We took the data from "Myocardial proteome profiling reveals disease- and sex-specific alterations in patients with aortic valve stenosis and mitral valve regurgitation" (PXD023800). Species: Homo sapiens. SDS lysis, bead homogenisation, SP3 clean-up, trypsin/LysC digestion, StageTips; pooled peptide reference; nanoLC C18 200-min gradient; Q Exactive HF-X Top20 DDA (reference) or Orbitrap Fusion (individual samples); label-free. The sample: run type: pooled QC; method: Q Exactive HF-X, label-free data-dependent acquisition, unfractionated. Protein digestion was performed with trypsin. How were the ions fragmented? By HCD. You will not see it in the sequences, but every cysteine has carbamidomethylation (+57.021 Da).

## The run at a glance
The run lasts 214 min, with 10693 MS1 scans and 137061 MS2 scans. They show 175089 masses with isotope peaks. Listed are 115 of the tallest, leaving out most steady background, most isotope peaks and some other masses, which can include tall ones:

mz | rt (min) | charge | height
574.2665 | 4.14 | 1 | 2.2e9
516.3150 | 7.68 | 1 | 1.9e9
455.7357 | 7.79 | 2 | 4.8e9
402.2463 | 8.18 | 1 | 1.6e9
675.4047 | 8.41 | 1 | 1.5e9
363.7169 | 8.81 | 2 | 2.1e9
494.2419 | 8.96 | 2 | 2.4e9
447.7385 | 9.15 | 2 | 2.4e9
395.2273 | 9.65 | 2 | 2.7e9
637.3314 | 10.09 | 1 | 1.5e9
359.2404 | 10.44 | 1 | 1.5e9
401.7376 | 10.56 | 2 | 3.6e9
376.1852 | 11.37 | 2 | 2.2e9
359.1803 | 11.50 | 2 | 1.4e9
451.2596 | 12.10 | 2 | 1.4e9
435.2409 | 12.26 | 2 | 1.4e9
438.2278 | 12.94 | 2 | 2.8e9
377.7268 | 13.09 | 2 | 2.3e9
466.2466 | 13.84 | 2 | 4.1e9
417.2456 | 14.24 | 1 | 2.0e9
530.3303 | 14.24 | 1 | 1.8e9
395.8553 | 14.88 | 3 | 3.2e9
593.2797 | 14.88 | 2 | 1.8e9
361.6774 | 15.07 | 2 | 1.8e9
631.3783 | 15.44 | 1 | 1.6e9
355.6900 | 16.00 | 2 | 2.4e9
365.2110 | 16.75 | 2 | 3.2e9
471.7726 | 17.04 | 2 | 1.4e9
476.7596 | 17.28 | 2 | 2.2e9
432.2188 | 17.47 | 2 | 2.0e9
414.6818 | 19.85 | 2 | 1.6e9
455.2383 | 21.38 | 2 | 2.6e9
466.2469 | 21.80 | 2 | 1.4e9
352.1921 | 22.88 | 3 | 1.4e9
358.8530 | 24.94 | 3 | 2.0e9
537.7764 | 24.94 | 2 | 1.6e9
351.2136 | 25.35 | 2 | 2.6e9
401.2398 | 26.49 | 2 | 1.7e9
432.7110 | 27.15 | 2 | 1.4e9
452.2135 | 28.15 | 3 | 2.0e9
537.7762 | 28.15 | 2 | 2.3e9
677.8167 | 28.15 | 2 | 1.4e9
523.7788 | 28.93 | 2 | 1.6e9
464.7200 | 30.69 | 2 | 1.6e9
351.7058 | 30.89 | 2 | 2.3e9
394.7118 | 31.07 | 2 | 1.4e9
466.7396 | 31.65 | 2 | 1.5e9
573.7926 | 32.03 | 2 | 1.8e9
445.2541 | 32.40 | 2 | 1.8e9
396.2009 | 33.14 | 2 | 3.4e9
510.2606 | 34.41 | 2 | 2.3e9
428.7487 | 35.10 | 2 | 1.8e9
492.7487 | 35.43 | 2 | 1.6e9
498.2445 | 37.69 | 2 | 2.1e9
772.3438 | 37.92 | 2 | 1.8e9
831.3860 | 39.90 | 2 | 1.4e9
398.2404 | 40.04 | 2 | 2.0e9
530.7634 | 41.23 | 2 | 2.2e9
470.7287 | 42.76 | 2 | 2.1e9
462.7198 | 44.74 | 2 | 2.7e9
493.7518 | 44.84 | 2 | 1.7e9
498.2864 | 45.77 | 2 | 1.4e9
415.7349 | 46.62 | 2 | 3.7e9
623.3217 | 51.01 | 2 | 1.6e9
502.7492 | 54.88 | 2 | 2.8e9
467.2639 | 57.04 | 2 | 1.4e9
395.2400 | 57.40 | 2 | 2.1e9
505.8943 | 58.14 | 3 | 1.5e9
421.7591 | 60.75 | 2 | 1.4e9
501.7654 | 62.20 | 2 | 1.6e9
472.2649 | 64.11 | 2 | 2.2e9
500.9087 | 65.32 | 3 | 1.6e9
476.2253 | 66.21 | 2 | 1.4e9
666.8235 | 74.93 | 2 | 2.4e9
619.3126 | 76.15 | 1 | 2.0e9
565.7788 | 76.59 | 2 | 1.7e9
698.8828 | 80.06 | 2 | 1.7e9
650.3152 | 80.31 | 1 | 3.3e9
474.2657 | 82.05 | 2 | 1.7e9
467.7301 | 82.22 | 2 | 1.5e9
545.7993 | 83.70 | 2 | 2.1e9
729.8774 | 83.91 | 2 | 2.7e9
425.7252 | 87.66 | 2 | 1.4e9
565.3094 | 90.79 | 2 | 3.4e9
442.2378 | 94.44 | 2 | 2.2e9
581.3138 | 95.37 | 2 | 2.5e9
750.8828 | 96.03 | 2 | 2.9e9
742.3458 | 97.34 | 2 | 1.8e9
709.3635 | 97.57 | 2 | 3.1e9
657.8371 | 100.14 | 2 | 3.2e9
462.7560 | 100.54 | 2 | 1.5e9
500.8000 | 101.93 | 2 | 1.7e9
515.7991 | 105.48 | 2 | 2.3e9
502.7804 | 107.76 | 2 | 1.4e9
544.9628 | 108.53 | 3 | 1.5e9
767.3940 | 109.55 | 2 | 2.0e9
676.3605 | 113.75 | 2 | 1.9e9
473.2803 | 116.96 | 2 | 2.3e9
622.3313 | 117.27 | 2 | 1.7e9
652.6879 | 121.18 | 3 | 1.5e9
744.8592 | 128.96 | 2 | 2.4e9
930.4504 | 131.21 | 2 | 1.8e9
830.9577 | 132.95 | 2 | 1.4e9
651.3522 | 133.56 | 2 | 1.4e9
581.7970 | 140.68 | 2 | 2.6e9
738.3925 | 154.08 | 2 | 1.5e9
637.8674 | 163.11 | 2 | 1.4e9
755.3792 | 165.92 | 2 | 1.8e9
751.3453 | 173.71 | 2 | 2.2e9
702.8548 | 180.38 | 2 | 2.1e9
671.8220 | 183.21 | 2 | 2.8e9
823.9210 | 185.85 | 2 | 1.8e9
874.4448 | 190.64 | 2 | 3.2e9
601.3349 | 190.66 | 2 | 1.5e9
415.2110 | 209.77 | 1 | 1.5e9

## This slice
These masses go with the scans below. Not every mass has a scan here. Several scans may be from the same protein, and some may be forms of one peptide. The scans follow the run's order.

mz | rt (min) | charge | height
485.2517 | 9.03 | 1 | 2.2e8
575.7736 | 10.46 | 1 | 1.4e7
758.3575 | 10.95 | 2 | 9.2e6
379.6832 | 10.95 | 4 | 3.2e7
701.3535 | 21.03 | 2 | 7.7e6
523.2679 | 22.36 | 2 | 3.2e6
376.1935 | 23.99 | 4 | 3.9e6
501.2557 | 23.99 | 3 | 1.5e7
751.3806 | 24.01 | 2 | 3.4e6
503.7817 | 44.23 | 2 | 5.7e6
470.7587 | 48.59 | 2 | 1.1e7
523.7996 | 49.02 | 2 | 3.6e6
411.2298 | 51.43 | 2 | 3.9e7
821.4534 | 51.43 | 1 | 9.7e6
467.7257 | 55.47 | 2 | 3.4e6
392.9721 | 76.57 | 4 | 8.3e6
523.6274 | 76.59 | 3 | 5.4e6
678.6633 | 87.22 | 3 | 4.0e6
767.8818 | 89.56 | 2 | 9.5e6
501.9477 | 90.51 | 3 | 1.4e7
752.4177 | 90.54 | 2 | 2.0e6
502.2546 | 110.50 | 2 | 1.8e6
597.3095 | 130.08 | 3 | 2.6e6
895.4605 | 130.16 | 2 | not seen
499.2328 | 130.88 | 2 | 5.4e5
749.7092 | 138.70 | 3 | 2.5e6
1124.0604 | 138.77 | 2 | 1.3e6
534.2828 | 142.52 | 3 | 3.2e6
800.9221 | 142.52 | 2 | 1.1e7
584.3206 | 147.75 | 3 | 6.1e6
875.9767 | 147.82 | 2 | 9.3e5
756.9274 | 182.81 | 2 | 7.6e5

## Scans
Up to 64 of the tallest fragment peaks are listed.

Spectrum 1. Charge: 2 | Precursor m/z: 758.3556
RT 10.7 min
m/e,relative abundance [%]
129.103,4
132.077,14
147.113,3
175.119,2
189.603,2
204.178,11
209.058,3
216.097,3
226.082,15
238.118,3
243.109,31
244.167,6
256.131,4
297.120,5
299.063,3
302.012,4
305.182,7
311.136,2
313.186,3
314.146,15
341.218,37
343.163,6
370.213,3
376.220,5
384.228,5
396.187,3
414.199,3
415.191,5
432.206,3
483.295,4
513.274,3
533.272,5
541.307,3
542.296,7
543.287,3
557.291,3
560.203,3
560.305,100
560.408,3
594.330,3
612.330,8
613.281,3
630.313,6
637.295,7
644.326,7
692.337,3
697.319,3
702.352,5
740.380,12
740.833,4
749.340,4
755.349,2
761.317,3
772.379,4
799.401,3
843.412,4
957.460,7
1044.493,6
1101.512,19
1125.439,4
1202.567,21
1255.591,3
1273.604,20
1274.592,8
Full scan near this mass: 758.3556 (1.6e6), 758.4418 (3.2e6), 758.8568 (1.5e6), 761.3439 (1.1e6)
What each peak is:
- y1+ +K, 147.11
- y2+ +P, 244.17
- y3+ +P, 341.22
- y5+ +SE, 557.29
- y6+ +S, 644.33
- y7+ +Q, 772.38
- y8+ +A, 843.41
- y9+ +N, 957.46
- y10+ +S, 1044.49
- y11+ +G, 1101.51
- y12+ +T, 1202.57
- y13+ +A, 1273.60
- y13++, 637.30
- b2+ +NQ, 243.11
- b3+ +A, 314.15
- b4+ +T, 415.19
- y1-H2O+, 129.10
- y7-NH3+, 755.35
- y13-H2O+, 1255.59
- y14-H2O++, 692.34
- b2-NH3+, 226.08
- b3-NH3+, 297.12
- precursor-H2O++, 749.34
- int QS, 216.10
Leading candidate: NQATGSNAQSSEPPK
Estimated confidence: 99%
From: Xin actin-binding repeat-containing protein 1 (XIRP1, Q702N8)

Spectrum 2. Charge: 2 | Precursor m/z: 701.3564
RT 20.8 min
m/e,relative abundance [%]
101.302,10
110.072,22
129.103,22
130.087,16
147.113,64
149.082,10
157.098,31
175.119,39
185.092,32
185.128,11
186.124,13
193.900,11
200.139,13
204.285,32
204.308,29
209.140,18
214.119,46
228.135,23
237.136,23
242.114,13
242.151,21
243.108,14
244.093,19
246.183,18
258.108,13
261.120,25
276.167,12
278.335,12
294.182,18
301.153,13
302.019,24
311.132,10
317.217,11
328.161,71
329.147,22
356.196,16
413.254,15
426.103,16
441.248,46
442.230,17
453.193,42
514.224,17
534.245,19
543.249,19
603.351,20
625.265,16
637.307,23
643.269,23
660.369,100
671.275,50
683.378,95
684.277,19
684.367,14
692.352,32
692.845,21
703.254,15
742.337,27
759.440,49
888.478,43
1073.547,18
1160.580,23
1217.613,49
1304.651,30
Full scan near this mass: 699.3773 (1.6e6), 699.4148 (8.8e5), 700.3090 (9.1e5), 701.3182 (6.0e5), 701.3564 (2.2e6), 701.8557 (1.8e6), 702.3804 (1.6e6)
What each peak is:
- y1+ +K, 147.11
- y2+ +V, 246.18
- y3+ +A, 317.22
- y6+ +GQT, 603.35
- y7+ +G, 660.37
- y8+ +V, 759.44
- y9+ +E, 888.48
- y11+ +GQ, 1073.55
- y12+ +S, 1160.58
- y13+ +G, 1217.61
- y14+ +S, 1304.65
- b2+ +PS, 185.09
- b3+ +G, 242.11
- b4+ +S, 329.15
- b6+ +GQ, 514.22
- b7+ +E, 643.27
- b8+ +V, 742.34
- y1-H2O+, 129.10
- y1-NH3+, 130.09
- b4-H2O+, 311.13
- b7-H2O+, 625.27
- a2+, 157.10
- a3+, 214.12
- a4+, 301.15
- precursor-H2O++, 692.35
- precursor-NH3++, 692.85
- int GGQ, 243.11
- int QE, 258.11
Leading candidate: PSGSGQEVGGQTAVK
Estimated confidence: 99%
From: Xin actin-binding repeat-containing protein 1 (XIRP1, Q702N8)

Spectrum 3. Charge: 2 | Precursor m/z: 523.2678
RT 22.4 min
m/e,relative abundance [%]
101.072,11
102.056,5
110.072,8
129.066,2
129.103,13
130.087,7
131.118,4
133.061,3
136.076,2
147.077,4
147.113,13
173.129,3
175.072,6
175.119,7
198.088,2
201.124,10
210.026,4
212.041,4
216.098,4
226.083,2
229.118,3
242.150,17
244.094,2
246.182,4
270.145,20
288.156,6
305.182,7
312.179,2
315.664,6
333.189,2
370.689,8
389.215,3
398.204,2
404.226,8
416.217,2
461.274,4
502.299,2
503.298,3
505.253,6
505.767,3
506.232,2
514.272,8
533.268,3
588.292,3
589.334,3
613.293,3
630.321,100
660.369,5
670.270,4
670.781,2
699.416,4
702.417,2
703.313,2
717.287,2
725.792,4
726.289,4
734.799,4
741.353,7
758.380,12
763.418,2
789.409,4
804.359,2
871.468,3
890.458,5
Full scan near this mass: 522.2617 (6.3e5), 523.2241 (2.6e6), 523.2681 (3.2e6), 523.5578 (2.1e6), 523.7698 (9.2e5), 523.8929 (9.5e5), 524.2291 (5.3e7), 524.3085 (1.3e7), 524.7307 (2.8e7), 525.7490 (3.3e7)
What each peak is:
- y1+ +R, 175.12
- y3+ +SA, 333.19
- y4+ +A, 404.23
- y5+ +E, 533.27
- y6+ +P, 630.32
- y6++, 315.66
- y7+ +Q, 758.38
- y8+ +L, 871.47
- b2+ +SS, 175.07
- b3+ +L, 288.16
- b4+ +Q, 416.22
- y6-NH3+, 613.29
- y7-NH3+, 741.35
- y7-H2O++, 370.69
- b3-H2O+, 270.15
- b4-H2O+, 398.20
- a2+, 147.08
- int SL-CO, 173.13
- int SL, 201.12
- int LQ, 242.15
- imm Q, 101.07
- imm E, 102.06
Leading candidate: SSLQPEASAR
Estimated confidence: 99%
From: Xin actin-binding repeat-containing protein 1 (XIRP1, Q702N8)

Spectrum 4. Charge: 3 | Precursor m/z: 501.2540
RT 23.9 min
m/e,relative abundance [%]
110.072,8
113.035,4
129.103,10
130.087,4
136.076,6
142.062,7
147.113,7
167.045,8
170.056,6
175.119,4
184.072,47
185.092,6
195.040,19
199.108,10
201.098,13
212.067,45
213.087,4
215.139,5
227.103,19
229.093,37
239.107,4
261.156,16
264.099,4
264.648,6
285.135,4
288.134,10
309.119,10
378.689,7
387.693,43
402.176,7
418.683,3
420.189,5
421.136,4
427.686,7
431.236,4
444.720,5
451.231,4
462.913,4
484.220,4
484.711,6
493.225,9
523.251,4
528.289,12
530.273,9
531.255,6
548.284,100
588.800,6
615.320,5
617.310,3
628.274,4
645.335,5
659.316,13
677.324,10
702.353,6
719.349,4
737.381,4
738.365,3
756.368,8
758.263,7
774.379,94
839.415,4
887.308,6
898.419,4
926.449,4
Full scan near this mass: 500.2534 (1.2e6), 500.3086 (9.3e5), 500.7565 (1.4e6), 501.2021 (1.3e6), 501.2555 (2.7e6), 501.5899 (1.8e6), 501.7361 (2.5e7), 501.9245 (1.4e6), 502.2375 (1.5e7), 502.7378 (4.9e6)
What each peak is:
- y1+ +R, 175.12
- y4+ +AGQ, 431.24
- y5+ +P, 528.29
- y5++, 264.65
- y6+ +S, 615.32
- y7+ +S, 702.35
- y8+ +H, 839.42
- y9+ +S, 926.45
- y11++ +LH, 588.80
- y12++ +L, 645.34
- y13+++ +P, 462.91
- b2+ +DP, 213.09
- y10-H2O++, 523.25
- a2+, 185.09
- imm H, 110.07
Leading candidate: DPLLHSHSSPAGQR
Estimated confidence: 90%
From: Xin actin-binding repeat-containing protein 1 (XIRP1, Q702N8)

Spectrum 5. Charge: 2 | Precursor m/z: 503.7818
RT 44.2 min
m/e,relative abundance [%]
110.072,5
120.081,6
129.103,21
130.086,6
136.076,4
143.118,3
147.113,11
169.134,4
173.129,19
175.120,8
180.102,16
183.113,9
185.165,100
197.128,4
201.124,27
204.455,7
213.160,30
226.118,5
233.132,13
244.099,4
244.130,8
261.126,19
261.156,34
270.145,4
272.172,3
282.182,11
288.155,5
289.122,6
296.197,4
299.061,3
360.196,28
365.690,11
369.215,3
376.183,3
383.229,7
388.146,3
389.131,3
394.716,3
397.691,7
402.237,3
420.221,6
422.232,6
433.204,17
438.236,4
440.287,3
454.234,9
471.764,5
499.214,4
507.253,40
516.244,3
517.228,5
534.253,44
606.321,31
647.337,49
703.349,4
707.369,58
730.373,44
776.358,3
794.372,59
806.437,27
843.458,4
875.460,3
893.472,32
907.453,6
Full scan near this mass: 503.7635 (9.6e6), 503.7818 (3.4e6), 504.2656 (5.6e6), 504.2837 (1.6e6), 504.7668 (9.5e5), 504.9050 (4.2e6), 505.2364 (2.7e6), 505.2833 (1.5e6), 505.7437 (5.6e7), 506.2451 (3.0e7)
What each peak is:
- y1+ +R, 175.12
- y4+ +SSA, 420.22
- y5+ +S, 507.25
- y6+ +V, 606.32
- y7+ +T, 707.37
- y8+ +V, 806.44
- y9+ +S, 893.47
- b2+ +IS, 201.12
- y8-H2O++, 394.72
- y9-H2O+, 875.46
- y9-H2O++, 438.24
- b2-H2O+, 183.11
- b3-H2O+, 282.18
- b4-H2O+, 383.23
- a2+, 173.13
- int SVT-H2O, 270.15
- int SVT, 288.16
Leading candidate: ISVTVSSSAR
Estimated confidence: 99%
From: Xin actin-binding repeat-containing protein 1 (XIRP1, Q702N8)

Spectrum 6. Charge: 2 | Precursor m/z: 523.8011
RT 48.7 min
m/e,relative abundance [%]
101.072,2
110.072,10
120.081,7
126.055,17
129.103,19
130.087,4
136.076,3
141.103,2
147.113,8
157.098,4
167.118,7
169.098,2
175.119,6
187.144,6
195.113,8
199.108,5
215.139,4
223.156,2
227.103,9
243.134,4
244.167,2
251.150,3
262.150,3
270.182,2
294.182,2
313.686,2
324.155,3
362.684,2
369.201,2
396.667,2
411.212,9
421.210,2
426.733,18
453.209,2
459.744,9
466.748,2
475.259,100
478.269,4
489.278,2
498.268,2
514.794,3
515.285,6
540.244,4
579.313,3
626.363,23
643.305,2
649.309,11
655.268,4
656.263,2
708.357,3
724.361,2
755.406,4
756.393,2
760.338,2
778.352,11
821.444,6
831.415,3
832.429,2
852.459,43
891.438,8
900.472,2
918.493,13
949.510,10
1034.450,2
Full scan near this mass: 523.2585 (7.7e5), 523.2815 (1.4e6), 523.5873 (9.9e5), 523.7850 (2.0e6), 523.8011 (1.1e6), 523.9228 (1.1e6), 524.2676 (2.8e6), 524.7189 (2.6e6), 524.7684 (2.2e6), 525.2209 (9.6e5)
What each peak is:
- y1+ +K, 147.11
- y2+ +F, 294.18
- y4+ +PS, 478.27
- y5+ +T, 579.31
- y6+ +E, 708.36
- y7+ +L, 821.44
- y8+ +P, 918.49
- y8++, 459.74
- b8+, 900.47
- y1-H2O+, 129.10
- y1-NH3+, 130.09
- precursor-H2O++, 514.79
- precursor-NH3++, 515.29
- imm F, 120.08
Leading candidate: KPLETPSFK
Estimated confidence: 90%
From: Xin actin-binding repeat-containing protein 1 (XIRP1, Q702N8)

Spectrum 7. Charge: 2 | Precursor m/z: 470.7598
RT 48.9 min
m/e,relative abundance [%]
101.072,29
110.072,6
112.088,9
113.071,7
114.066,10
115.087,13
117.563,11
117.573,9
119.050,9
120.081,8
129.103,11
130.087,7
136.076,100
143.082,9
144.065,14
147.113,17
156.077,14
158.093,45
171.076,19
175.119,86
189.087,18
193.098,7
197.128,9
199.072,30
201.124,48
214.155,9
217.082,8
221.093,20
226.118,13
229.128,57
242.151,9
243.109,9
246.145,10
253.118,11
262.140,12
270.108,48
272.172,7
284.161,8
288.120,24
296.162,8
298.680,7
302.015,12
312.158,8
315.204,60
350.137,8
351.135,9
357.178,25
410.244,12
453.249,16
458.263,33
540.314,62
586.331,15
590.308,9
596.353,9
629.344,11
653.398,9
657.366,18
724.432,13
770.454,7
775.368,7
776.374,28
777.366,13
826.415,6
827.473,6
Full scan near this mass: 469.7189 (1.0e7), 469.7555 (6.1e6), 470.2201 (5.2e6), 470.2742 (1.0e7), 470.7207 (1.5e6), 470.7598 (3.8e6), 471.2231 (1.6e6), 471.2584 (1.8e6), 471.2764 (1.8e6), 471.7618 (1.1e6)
What each peak is:
- y1+ +K, 147.11
- y3+ +PA, 315.20
- y5+ +PQ, 540.31
- y6+ +I, 653.40
- y7+ +A, 724.43
- b2+ +DT, 217.08
- b3+ +A, 288.12
- y1-H2O+, 129.10
- y1-NH3+, 130.09
- y2-NH3+, 201.12
- b2-H2O+, 199.07
- b3-H2O+, 270.11
- a2+, 189.09
- imm Q, 101.07
Leading candidate: DTAIPQPAK
Estimated confidence: 99%
From: Xin actin-binding repeat-containing protein 1 (XIRP1, Q702N8)

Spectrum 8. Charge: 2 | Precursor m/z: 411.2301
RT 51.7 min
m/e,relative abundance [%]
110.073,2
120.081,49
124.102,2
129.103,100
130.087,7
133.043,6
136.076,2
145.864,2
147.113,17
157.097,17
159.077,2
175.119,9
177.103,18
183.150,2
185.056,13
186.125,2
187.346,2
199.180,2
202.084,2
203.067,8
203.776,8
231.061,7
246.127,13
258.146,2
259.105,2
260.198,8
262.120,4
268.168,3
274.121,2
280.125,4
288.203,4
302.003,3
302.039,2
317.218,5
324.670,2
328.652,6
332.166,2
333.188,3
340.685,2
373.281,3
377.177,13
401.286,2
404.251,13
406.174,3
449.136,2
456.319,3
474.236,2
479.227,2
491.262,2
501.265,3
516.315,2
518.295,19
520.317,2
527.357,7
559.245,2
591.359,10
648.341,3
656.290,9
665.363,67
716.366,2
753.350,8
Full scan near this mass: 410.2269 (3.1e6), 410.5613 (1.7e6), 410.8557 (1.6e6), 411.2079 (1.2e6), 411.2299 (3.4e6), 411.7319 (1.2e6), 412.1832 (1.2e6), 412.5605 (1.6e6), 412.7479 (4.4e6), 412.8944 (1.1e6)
What each peak is:
- y1+ +K, 147.11
- y2+ +L, 260.20
- y3+ +G, 317.22
- y4+ +S, 404.25
- y5+ +N, 518.30
- y6+ +F, 665.36
- y6++, 333.19
- b2+ +GV, 157.10
- y1-NH3+, 130.09
- y5-NH3+, 501.27
- y6-NH3+, 648.34
- y6-NH3++, 324.67
- a2+, 129.10
- int NS, 202.08
- int SGL, 258.15
- int NSG, 259.11
- int FN, 262.12
- int FNSG, 406.17
- imm F, 120.08
Leading candidate: GVFNSGLK
Estimated confidence: 99%
From: Succinate--CoA ligase [GDP-forming] subunit beta, mitochondrial (SUCLG2, Q96I99)

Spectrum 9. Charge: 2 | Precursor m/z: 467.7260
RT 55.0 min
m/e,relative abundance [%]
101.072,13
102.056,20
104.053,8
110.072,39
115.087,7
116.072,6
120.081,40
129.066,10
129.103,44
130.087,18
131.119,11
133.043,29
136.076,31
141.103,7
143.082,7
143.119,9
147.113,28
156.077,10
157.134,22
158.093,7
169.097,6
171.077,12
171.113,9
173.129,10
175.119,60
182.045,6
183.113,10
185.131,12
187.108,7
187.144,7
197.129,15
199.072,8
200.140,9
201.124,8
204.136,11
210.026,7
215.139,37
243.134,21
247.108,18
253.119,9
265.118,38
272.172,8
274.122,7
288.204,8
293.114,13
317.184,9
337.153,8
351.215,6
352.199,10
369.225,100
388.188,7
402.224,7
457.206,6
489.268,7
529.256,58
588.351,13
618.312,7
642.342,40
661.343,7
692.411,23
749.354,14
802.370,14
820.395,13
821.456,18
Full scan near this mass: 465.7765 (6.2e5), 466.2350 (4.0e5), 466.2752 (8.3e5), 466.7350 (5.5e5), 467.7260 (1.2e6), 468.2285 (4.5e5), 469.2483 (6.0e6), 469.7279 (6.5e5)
What each peak is:
- y1+ +R, 175.12
- y2+ +P, 272.17
- y3+ +P, 369.23
- y4+ +C, 529.26
- y5+ +L, 642.34
- b2+ +EY, 293.11
- y1-NH3+, 158.09
- y3-H2O+, 351.22
- y3-NH3+, 352.20
- b3-H2O+, 388.19
- a1+, 102.06
- a2+, 265.12
- imm C(cam), 133.04
- imm Y, 136.08
Leading candidate: EYLCPPR
Estimated confidence: 99%
From: Xin actin-binding repeat-containing protein 1 (XIRP1, Q702N8)

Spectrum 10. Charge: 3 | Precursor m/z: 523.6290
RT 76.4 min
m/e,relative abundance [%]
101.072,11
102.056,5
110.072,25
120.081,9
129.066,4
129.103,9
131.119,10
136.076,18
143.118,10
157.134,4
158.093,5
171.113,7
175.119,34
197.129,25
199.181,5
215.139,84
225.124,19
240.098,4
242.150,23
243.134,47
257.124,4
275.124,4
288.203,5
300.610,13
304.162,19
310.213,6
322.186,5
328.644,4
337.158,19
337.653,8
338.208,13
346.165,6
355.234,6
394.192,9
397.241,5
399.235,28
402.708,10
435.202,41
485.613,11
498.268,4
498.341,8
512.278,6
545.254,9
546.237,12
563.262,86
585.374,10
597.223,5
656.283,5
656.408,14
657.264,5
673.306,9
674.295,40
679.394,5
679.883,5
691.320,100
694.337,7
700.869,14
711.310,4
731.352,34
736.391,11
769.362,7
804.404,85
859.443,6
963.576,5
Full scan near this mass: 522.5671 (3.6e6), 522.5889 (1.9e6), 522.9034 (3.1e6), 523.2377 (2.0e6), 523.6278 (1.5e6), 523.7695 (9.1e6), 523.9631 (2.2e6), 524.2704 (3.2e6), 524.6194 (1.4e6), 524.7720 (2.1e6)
What each peak is:
- y1+ +R, 175.12
- y2+ +L, 288.20
- y4+ +PL, 498.34
- y5+ +S, 585.37
- y6+ +A, 656.41
- y7++ +H, 397.24
- y9+ +GL, 963.58
- y13++, 679.39
- y14+++ +P, 485.61
- y1-NH3+, 158.09
- imm H, 110.07
Leading candidate: NPGSHLGLHASPLLR
Estimated confidence: 90%
From: Xin actin-binding repeat-containing protein 1 (XIRP1, Q702N8)

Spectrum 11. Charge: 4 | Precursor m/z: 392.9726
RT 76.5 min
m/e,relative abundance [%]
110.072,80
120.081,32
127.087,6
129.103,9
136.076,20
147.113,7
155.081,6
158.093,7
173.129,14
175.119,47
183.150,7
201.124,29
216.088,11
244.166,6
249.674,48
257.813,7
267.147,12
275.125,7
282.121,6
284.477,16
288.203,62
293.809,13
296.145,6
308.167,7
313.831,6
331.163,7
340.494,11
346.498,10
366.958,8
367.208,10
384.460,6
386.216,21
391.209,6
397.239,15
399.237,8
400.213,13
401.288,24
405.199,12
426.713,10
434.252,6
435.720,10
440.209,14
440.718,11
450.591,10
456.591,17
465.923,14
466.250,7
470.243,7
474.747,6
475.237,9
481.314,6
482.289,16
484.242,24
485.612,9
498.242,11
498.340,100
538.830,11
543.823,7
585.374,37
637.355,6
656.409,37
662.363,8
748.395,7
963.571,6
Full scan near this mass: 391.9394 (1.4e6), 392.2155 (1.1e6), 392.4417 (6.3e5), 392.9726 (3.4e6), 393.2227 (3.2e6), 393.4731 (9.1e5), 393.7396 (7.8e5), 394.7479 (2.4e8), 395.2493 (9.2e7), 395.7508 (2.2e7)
Same neutral mass as scan 10, at another charge and at about the same time. The peaks in common include scan 10's y1+, y2+, y4+, y5+, y6+, y7++, y9+ and y14+++.
What each peak is:
- y1+ +R, 175.12
- y2+ +L, 288.20
- y3+ +L, 401.29
- y4+ +P, 498.34
- y4++, 249.67
- y5+ +S, 585.37
- y6+ +A, 656.41
- y7++ +H, 397.24
- y9+ +GL, 963.57
- y9++, 482.29
- y10++ +L, 538.83
- y12+++ +SH, 434.25
- y14+++ +PG, 485.61
- y1-NH3+, 158.09
- y4-NH3+, 481.31
- b10-NH3++, 484.24
- int PG-CO, 127.09
- int PG, 155.08
- int GSH, 282.12
- imm H, 110.07
Leading candidate: NPGSHLGLHASPLLR
Estimated confidence: 99%
From: Xin actin-binding repeat-containing protein 1 (XIRP1, Q702N8)

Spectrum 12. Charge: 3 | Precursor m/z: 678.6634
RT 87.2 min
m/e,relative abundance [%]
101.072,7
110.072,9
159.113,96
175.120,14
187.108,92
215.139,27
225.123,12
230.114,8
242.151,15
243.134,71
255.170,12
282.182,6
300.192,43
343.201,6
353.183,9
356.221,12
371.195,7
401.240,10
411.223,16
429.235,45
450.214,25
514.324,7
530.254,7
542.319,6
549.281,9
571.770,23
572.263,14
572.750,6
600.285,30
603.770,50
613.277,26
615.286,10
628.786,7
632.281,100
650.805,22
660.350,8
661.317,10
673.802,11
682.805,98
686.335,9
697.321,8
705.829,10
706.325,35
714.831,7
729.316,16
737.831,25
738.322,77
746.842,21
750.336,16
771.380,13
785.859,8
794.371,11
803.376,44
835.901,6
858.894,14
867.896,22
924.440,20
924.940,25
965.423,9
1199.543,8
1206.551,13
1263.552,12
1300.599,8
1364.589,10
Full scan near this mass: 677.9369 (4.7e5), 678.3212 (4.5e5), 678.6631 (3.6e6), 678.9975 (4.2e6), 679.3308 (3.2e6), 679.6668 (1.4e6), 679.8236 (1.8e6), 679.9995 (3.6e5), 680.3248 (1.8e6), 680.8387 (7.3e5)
What each peak is:
- y1+ +R, 175.12
- y4+ +GAM[Oxidation], 450.21
- y5+ +Y, 613.28
- y6+ +H, 750.34
- y8+ +SQ, 965.42
- y11++ +PGS, 603.77
- y12+ +G, 1263.55
- y12++, 632.28
- y13++ +T, 682.81
- y15++ +LQ, 803.38
- y16++ +E, 867.90
- y17++ +L, 924.44
- b2+ +SV, 187.11
- b3+ +L, 300.19
- b4+ +E, 429.24
- b5+ +L, 542.32
- y5-CH4SO+, 549.28
- y6-CH4SO+, 686.34
- y11-CH4SO++, 571.77
- y12-CH4SO++, 600.29
- y13-CH4SO+, 1300.60
- y13-CH4SO++, 650.81
- y13-H2O++, 673.80
- y14-H2O++, 737.83
- y14-NH3++, 738.32
- y15-CH4SO++, 771.38
- y15-H2O++, 794.37
- y16-CH4SO++, 835.90
- y16-H2O++, 858.89
- b3-H2O+, 282.18
- b4-H2O+, 411.22
- a2+, 159.11
- a4+, 401.24
- a5+, 514.32
- int LE-CO, 215.14
- int LE-H2O, 225.12
- int QT, 230.11
- int LQ, 242.15
- int LE, 243.13
- int ELQ-H2O, 353.18
- int LEL, 356.22
- int ELQ, 371.20
- imm Q, 101.07
- imm H, 110.07
- y17++ isotope, 924.94
Leading candidate: SVLELQTGPGSSQHYGAM[Oxidation]R
Estimated confidence: 99%
From: Xin actin-binding repeat-containing protein 1 (XIRP1, Q702N8)

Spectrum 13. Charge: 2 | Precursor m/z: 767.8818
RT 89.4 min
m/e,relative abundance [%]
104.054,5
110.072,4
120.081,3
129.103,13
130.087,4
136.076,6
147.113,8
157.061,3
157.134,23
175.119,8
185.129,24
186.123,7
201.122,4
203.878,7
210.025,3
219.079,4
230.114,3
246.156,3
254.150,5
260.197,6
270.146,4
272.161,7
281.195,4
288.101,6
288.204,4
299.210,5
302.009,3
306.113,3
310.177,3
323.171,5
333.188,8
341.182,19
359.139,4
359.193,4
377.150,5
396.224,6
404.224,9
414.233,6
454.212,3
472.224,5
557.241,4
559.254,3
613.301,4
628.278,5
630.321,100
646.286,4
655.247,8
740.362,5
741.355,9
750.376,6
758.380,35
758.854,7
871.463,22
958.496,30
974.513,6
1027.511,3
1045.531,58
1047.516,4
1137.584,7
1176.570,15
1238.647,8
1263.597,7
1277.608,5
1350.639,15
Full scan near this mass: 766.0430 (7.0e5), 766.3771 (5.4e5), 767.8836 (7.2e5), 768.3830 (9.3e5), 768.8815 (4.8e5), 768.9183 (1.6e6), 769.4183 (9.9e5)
Against scan 3, the neutral mass is about 489.23 Da heavier. The peaks in common include scan 3's y1+, y3+, y4+, y6+, y7+ and y8+.
What each peak is:
- y1+ +R, 175.12
- y2+ +A, 246.16
- y3+ +S, 333.19
- y4+ +A, 404.22
- y6+ +PE, 630.32
- y7+ +Q, 758.38
- y8+ +L, 871.46
- y9+ +S, 958.50
- y10+ +S, 1045.53
- y11+ +M, 1176.57
- y12+ +S, 1263.60
- y13+ +S, 1350.64
- b2+ +AL, 185.13
- b3+ +S, 272.16
- b4+ +S, 359.19
- y6-NH3+, 613.30
- y7-H2O+, 740.36
- y7-NH3+, 741.36
- y10-H2O+, 1027.51
- b3-H2O+, 254.15
- b4-H2O+, 341.18
- b5-H2O+, 472.22
- b6-H2O+, 559.25
- b7-H2O+, 646.29
- a2+, 157.13
- int LS, 201.12
- int SM, 219.08
- int ASA, 230.11
- int SSM-H2O, 288.10
- int SSM, 306.11
- imm M, 104.05
Leading candidate: ALSSMSSLQPEASAR
Estimated confidence: 99%
From: Xin actin-binding repeat-containing protein 1 (XIRP1, Q702N8)

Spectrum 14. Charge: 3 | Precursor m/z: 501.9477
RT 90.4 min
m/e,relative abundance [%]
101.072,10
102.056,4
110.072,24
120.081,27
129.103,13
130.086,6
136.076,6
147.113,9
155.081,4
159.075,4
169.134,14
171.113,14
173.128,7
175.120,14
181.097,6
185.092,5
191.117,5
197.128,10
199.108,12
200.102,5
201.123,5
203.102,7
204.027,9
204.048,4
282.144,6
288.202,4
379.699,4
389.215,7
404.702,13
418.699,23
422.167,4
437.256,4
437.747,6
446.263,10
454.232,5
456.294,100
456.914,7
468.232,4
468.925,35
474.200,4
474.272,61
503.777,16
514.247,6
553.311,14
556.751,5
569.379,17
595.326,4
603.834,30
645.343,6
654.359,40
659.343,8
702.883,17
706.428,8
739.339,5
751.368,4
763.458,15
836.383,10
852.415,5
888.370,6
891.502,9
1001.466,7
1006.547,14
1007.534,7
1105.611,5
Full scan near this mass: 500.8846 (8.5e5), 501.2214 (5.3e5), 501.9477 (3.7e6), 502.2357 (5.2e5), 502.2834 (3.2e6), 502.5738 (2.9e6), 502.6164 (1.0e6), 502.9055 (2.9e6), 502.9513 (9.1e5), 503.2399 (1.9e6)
What each peak is:
- y1+ +R, 175.12
- y4+ +PLA, 456.29
- y5+ +I, 569.38
- y6+ +H, 706.43
- y7+ +G, 763.46
- y8++ +Q, 446.26
- y9+ +D, 1006.55
- y9++, 503.78
- y10+ +V, 1105.61
- y10++, 553.31
- y11++ +T, 603.83
- y12++ +T, 654.36
- y13++ +P, 702.88
- y13+++, 468.93
- b2+ +VP, 197.13
- b9++, 468.23
- y8-NH3++, 437.75
- y11-NH3++, 595.33
- y12-H2O++, 645.34
- a2+, 169.13
- int PT-CO, 171.11
- int TV-CO, 173.13
- int PT-H2O, 181.10
- int TT-H2O, 185.09
- int PT, 199.11
- int TV, 201.12
- int TT, 203.10
- int PTTVD, 514.25
- imm Q, 101.07
- imm H, 110.07
Leading candidate: VPTTVDQGHIPLAR
Estimated confidence: 99%
From: Xin actin-binding repeat-containing protein 1 (XIRP1, Q702N8)

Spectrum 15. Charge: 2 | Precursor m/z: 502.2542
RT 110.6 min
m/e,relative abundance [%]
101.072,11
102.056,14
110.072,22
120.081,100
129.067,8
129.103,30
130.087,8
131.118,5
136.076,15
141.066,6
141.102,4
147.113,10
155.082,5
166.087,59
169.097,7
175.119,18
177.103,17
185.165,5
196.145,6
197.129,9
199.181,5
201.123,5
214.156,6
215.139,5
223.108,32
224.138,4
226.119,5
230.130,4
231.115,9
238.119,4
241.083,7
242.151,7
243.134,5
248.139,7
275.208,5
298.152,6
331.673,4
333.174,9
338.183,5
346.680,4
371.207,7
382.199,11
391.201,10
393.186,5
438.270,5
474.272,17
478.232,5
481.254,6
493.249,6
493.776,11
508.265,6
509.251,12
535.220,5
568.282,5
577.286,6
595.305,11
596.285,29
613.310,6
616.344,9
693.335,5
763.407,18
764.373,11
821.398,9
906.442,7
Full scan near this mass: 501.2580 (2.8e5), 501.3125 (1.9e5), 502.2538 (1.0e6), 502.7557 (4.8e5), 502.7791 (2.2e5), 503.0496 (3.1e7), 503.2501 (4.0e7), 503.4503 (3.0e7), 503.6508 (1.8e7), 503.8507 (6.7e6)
What each peak is:
- y1+ +F, 166.09
- y2+ +G, 223.11
- y4+ +PA, 391.20
- y5+ +S, 478.23
- b5+, 613.31
- b3-H2O+, 371.21
- b4-H2O+, 508.27
- b4-NH3+, 509.25
- b5-H2O+, 595.31
- b5-NH3+, 596.29
- b5-H2O++, 298.15
- b6-NH3+, 693.34
- b6-H2O++, 346.68
- b7-NH3+, 764.37
- b7-H2O++, 382.20
- b8-NH3+, 821.40
- a1+, 101.07
- a2+, 248.14
- precursor-H2O++, 493.25
- int AG, 129.07
- int PA-CO, 141.10
- int PA, 169.10
- int PAG, 226.12
- int LHS, 338.18
- int HSPA, 393.19
- imm H, 110.07
- imm F, 120.08
Leading candidate: QFLHSPAGF
Estimated confidence: 98%
From: Xin actin-binding repeat-containing protein 1 (XIRP1, Q702N8)

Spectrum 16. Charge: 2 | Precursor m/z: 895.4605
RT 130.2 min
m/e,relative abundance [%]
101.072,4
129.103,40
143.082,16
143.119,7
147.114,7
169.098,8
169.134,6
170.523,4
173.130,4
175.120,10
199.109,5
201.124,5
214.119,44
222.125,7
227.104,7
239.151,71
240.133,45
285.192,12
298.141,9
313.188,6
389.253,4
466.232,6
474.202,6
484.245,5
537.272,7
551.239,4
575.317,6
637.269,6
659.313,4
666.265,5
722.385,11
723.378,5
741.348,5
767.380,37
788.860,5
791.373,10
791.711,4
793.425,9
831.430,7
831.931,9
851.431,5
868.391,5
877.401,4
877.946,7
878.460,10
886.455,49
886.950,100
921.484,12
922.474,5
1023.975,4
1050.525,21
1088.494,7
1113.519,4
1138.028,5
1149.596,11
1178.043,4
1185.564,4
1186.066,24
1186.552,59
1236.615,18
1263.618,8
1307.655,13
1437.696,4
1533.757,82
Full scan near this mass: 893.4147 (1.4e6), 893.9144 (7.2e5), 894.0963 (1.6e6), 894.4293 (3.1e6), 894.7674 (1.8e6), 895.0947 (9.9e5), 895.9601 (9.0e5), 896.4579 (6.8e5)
What each peak is:
- y1+ +R, 175.12
- y3+ +LT, 389.25
- y5+ +GE, 575.32
- y6+ +F, 722.39
- y7+ +A, 793.43
- y8+ +Q, 921.48
- y9+ +E, 1050.53
- y10+ +V, 1149.60
- y11+ +S, 1236.62
- y12+ +A, 1307.66
- y14+ +PE, 1533.76
- y14++, 767.38
- y15++ +K, 831.43
- b2-H2O+, 239.15
- b2-NH3+, 240.13
- b4-NH3+, 466.23
- b5-NH3+, 537.27
- b7-NH3+, 723.38
- b8-H2O+, 851.43
- a1+, 101.07
- precursor-H2O++, 886.46
- precursor-NH3++, 886.95
- int PE-CO, 199.11
- int PE, 227.10
- int PEA, 298.14
- int PEASV, 484.25
- y15++ isotope, 831.93
Leading candidate: QKPEASVEQAFGELTR
Estimated confidence: 99%
From: Xin actin-binding repeat-containing protein 1 (XIRP1, Q702N8)

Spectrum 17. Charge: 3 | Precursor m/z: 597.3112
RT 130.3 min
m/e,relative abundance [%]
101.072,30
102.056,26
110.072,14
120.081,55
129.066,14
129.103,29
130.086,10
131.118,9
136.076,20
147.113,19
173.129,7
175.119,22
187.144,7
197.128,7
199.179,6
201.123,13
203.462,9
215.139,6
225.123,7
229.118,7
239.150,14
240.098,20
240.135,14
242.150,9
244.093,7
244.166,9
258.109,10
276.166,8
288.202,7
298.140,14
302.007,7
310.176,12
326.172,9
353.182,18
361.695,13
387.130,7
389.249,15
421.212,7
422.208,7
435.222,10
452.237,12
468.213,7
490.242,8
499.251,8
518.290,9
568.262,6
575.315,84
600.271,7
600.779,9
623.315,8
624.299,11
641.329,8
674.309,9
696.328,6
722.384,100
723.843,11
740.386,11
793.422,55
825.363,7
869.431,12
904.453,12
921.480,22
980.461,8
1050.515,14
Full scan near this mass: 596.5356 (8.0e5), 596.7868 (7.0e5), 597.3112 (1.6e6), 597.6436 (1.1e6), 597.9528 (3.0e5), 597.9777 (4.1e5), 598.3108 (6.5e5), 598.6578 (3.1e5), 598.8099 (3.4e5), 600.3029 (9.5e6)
Same neutral mass as scan 16, in a different charge state and at about the same time. Shared peaks include that scan's y1+, y3+, y5+, y6+, y7+, y8+ and y9+.
What each peak is:
- y1+ +R, 175.12
- y2+ +T, 276.17
- y3+ +L, 389.25
- y4+ +E, 518.29
- y5+ +G, 575.32
- y6+ +F, 722.38
- y6++, 361.70
- y7+ +A, 793.42
- y8+ +Q, 921.48
- y9+ +E, 1050.52
- b6+, 641.33
- b7+ +V, 740.39
- b8+ +E, 869.43
- b8++, 435.22
- b9++ +Q, 499.25
- y6-NH3++, 353.18
- y8-NH3+, 904.45
- y8-H2O++, 452.24
- b2-H2O+, 239.15
- b2-NH3+, 240.14
- b6-H2O+, 623.32
- b6-NH3+, 624.30
- b9-NH3+, 980.46
- b9-H2O++, 490.24
- a1+, 101.07
- int LT-CO, 187.14
- int LT-H2O, 197.13
- int VE-CO, 201.12
- int LT, 215.14
- int VE, 229.12
- int EQ-H2O, 240.10
- int EQ, 258.11
- int PEA, 298.14
- imm E, 102.06
- imm F, 120.08
Leading candidate: QKPEASVEQAFGELTR
Estimated confidence: 99%
From: Xin actin-binding repeat-containing protein 1 (XIRP1, Q702N8)

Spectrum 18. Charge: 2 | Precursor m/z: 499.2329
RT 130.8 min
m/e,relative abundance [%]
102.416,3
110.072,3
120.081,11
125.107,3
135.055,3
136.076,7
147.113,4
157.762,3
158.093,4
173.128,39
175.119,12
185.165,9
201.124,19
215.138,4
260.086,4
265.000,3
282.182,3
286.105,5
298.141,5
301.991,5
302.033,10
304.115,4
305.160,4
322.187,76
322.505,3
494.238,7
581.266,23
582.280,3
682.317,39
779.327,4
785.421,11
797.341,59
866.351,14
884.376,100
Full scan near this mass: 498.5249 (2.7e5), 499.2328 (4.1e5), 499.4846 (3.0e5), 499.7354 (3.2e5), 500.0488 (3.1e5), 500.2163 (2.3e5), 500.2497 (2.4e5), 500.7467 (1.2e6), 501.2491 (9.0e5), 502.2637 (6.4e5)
What each peak is:
- y1+ +R, 175.12
- y2+ +F, 322.19
- y4+ +GD, 494.24
- y5+ +S, 581.27
- y6+ +T, 682.32
- y7+ +D, 797.34
- y8+ +S, 884.38
- b2+ +IS, 201.12
- y1-NH3+, 158.09
- y2-NH3+, 305.16
- y7-H2O+, 779.33
- b3-H2O+, 298.14
- a2+, 173.13
- int SGD, 260.09
- int SDT-H2O, 286.11
- int SDT, 304.12
- imm F, 120.08
Leading candidate: ISDTSGDFR
Estimated confidence: 99%
From: Annexin A2 (ANXA2, P07355) (or a close relative)

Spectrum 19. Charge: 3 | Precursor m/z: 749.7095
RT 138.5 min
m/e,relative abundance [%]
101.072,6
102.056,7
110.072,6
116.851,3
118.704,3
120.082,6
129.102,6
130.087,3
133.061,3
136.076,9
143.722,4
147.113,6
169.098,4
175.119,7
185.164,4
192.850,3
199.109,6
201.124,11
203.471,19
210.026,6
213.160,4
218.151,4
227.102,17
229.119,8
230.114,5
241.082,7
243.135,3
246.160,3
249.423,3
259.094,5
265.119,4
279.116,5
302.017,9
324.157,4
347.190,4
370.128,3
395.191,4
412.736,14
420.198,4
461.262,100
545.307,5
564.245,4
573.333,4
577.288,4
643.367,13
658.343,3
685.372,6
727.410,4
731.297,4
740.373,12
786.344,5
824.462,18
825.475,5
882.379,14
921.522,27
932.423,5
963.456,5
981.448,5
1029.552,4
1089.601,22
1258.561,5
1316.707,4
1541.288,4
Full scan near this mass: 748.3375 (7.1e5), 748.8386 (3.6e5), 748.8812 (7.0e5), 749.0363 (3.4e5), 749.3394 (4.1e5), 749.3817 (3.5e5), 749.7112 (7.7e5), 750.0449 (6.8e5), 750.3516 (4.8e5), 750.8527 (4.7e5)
What each peak is:
- y1+ +R, 175.12
- y7+, 727.41
- y8+ +P, 824.46
- y8++, 412.74
- y9+ +P, 921.52
- y9++, 461.26
- y11+ +PA, 1089.60
- y11++, 545.31
- b2+ +DI, 229.12
- b8+, 932.42
- b7-H2O+, 786.34
- a2+, 201.12
- int PA, 169.10
- int PE-CO, 199.11
- int PE, 227.10
- int TQ, 230.11
- int PEP, 324.16
- int PEPA, 395.19
- imm Q, 101.07
- imm E, 102.06
Leading candidate: DITQCSVQPEPAPPSASPLPR
Estimated confidence: 90%
From: Xin actin-binding repeat-containing protein 1 (XIRP1, Q702N8)

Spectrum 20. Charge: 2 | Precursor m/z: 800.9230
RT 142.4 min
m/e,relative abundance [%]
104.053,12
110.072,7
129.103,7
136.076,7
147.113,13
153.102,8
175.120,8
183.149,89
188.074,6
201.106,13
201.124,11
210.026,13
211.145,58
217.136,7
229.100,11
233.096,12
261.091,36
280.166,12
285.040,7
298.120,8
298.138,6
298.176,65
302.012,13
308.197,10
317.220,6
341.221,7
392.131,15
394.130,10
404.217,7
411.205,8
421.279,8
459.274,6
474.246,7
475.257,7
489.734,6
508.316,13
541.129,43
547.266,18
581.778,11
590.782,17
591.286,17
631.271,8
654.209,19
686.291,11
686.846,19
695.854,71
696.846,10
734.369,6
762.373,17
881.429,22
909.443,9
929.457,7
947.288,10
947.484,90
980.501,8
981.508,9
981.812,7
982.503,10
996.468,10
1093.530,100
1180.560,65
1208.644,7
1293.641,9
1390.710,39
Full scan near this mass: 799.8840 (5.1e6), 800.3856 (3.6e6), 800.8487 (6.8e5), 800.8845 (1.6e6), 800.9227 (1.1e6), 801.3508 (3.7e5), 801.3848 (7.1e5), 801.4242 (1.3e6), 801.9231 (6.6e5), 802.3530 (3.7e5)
What each peak is:
- y1+ +R, 175.12
- y4+ +VGQ, 459.27
- y7+ +SSE, 762.37
- y8+ +F, 909.44
- y9+ +S, 996.47
- y10+ +P, 1093.53
- y10++, 547.27
- y11+ +S, 1180.56
- y11++, 590.78
- y12+ +L, 1293.64
- y13+ +P, 1390.71
- y13++, 695.85
- b2+ +PL, 211.15
- b3+ +P, 308.20
- b4+ +L, 421.28
- b5+ +S, 508.32
- y9-H2O++, 489.73
- y11-H2O++, 581.78
- y13-H2O++, 686.85
- a2+, 183.15
- int LS, 201.12
- int PLS-H2O, 280.17
- int PLS, 298.18
- y11++ isotope, 591.29
Leading candidate: PLPLSPSFSSEVGQR
Estimated confidence: 99%
From: Xin actin-binding repeat-containing protein 1 (XIRP1, Q702N8)

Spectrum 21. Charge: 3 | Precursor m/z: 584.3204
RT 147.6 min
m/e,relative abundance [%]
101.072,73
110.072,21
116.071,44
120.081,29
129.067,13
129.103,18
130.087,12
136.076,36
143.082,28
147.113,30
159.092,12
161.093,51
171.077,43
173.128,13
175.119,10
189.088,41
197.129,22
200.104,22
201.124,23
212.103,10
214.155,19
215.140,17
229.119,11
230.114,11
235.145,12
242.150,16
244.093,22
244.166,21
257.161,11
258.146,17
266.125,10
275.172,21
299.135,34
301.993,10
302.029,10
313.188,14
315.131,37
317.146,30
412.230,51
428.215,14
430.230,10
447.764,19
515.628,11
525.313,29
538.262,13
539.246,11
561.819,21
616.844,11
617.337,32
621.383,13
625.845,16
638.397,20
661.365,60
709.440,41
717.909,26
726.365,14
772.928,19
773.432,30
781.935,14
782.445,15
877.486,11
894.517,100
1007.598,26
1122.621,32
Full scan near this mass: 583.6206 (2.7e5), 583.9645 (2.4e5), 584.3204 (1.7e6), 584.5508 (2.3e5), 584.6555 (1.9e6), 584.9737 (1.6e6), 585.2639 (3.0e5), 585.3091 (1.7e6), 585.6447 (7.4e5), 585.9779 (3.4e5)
What each peak is:
- y1+ +K, 147.11
- y2+ +Q, 275.17
- y3+ +H, 412.23
- y4+ +L, 525.31
- y5+ +L, 638.40
- y6+ +A, 709.44
- y8+ +GQ, 894.52
- y8++, 447.76
- y9+ +I, 1007.60
- y10+ +D, 1122.62
- y10++, 561.82
- y11++ +Q, 625.85
- y12++ +A, 661.37
- y13++ +L, 717.91
- y14++ +Q, 781.94
- b2+ +ST, 189.09
- b3+ +Q, 317.15
- b4+ +L, 430.23
- y1-H2O+, 129.10
- y1-NH3+, 130.09
- y2-H2O+, 257.16
- y2-NH3+, 258.15
- y8-NH3+, 877.49
- y11-H2O++, 616.84
- y11-NH3++, 617.34
- y14-H2O++, 772.93
- y14-NH3++, 773.43
- b2-H2O+, 171.08
- b3-H2O+, 299.14
- a2+, 161.09
- int AQ, 200.10
- int DI-CO, 201.12
- int TQ-H2O, 212.10
- int QL-CO, 214.16
- int DI, 229.12
- int TQ, 230.11
- int QL, 242.15
- int QD, 244.09
- int HQ, 266.13
- int QLA, 313.19
- int AQD, 315.13
- int LAQD, 428.22
- imm Q, 101.07
- imm H, 110.07
Leading candidate: STQLAQDIGQALLHQK
Estimated confidence: 99%
From: Xin actin-binding repeat-containing protein 1 (XIRP1, Q702N8)

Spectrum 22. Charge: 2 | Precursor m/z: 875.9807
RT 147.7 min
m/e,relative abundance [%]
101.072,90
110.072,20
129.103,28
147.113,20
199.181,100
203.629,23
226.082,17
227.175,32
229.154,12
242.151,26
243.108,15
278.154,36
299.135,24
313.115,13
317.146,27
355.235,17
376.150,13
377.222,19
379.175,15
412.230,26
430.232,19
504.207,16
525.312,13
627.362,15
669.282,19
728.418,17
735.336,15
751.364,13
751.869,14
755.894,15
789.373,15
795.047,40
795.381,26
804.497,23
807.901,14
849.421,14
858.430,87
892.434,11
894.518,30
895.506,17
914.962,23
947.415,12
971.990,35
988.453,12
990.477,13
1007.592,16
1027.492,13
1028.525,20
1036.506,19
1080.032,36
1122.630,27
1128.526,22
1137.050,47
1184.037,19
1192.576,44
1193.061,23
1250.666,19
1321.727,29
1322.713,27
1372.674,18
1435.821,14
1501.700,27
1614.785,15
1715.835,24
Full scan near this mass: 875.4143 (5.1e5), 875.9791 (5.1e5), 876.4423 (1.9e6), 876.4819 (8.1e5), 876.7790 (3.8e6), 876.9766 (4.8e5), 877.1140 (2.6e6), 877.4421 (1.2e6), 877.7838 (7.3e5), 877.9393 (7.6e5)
Same neutral mass as scan 21, in a different charge state and at about the same time. Recurring here: scan 21's b3+, b4+, y1+, y3+, y4+, y8+, y9+ and y10+.
What each peak is:
- y1+ +K, 147.11
- y3+ +HQ, 412.23
- y4+ +L, 525.31
- y8+, 894.52
- y9+ +I, 1007.59
- y10+ +D, 1122.63
- y12+ +AQ, 1321.73
- b3+ +STQ, 317.15
- b4+ +L, 430.23
- y1-H2O+, 129.10
- b3-H2O+, 299.14
- b13-NH3+, 1322.71
- imm Q, 101.07
- imm H, 110.07
Leading candidate: STQLAQDIGQALLHQK
Estimated confidence: 99%
From: Xin actin-binding repeat-containing protein 1 (XIRP1, Q702N8)

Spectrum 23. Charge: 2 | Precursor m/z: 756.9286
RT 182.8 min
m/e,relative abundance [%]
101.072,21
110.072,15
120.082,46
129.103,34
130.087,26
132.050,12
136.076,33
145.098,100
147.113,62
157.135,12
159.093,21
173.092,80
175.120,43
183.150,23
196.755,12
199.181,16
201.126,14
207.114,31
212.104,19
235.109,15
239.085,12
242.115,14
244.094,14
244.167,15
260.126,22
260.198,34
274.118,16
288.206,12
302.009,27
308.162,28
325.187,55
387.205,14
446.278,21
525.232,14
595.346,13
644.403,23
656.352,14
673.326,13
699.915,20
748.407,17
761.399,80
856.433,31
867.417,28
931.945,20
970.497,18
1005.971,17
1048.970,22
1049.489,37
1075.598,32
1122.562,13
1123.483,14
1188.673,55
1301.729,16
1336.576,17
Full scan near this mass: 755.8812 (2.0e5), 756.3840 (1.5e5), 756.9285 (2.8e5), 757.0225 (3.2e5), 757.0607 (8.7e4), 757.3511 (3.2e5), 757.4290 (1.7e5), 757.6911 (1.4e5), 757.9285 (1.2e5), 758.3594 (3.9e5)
What each peak is:
- y1+ +K, 147.11
- y2+ +I, 260.20
- y6+, 644.40
- y9+ +W[Dioxidation]NV, 1075.60
- y10+ +L, 1188.67
- y11+ +I, 1301.73
- y12++ +P, 699.92
- b2+ +NP, 212.10
- b3+ +I, 325.19
- b5+ +LW[Dioxidation], 656.35
- y1-H2O+, 129.10
- y1-NH3+, 130.09
- b3-NH3+, 308.16
- precursor-NH3++, 748.41
- imm W, 159.09
Leading candidate: NPILW[Dioxidation]NVADVVIK
Estimated confidence: 85%
Alternatives: anything else (15%)
From: Dolichyl-diphosphooligosaccharide--protein glycosyltransferase subunit 2 (RPN2, P04844)

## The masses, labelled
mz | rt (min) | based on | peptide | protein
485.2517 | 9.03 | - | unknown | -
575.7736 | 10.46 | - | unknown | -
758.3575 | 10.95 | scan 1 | NQATGSNAQSSEPPK | XIRP1
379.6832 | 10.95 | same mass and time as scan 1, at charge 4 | NQATGSNAQSSEPPK | XIRP1
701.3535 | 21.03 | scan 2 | PSGSGQEVGGQTAVK | XIRP1
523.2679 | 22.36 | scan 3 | SSLQPEASAR | XIRP1
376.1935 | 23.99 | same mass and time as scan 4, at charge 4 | DPLLHSHSSPAGQR | XIRP1
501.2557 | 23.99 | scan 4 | DPLLHSHSSPAGQR | XIRP1
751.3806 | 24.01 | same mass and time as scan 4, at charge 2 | DPLLHSHSSPAGQR | XIRP1
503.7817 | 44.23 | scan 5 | ISVTVSSSAR | XIRP1
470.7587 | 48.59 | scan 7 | DTAIPQPAK | XIRP1
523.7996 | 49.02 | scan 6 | KPLETPSFK | XIRP1
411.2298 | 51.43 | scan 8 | GVFNSGLK | SUCLG2
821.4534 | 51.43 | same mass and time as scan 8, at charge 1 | GVFNSGLK | SUCLG2
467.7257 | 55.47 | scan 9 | EYLCPPR | XIRP1
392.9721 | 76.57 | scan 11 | NPGSHLGLHASPLLR | XIRP1
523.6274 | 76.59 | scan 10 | NPGSHLGLHASPLLR | XIRP1
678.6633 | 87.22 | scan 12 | SVLELQTGPGSSQHYGAM[Oxidation]R | XIRP1
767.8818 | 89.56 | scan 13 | ALSSMSSLQPEASAR | XIRP1
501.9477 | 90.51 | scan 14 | VPTTVDQGHIPLAR | XIRP1
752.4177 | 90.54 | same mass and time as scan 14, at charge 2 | VPTTVDQGHIPLAR | XIRP1
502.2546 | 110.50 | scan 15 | QFLHSPAGF | XIRP1
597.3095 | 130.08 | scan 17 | QKPEASVEQAFGELTR | XIRP1
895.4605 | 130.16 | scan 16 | QKPEASVEQAFGELTR | XIRP1
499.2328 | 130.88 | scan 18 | ISDTSGDFR | ANXA2 (or a close relative)
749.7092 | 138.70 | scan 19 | DITQCSVQPEPAPPSASPLPR | XIRP1
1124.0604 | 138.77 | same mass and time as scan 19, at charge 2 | DITQCSVQPEPAPPSASPLPR | XIRP1
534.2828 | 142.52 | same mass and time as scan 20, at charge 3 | PLPLSPSFSSEVGQR | XIRP1
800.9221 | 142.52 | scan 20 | PLPLSPSFSSEVGQR | XIRP1
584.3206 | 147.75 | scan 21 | STQLAQDIGQALLHQK | XIRP1
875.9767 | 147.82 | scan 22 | STQLAQDIGQALLHQK | XIRP1
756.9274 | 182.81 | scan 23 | NPILW[Dioxidation]NVADVVIK | RPN2

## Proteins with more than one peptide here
- Scans 1, 2, 3, 4, 5, 6, 7, 9, 10, 11, 12, 13, 14, 15, 16, 17, 19, 20, 21 and 22: 17 peptides of Xin actin-binding repeat-containing protein 1 (XIRP1, Q702N8). These scans cover residues 1289-1302, 1345-1359, 1367-1389, 1413-1427, 1516-1531, 1557-1571, 1586-1610, 1652-1658, 1681-1689, 1698-1713, 1723-1743, 1748-1766 and 1798-1821 of its 1843 residues.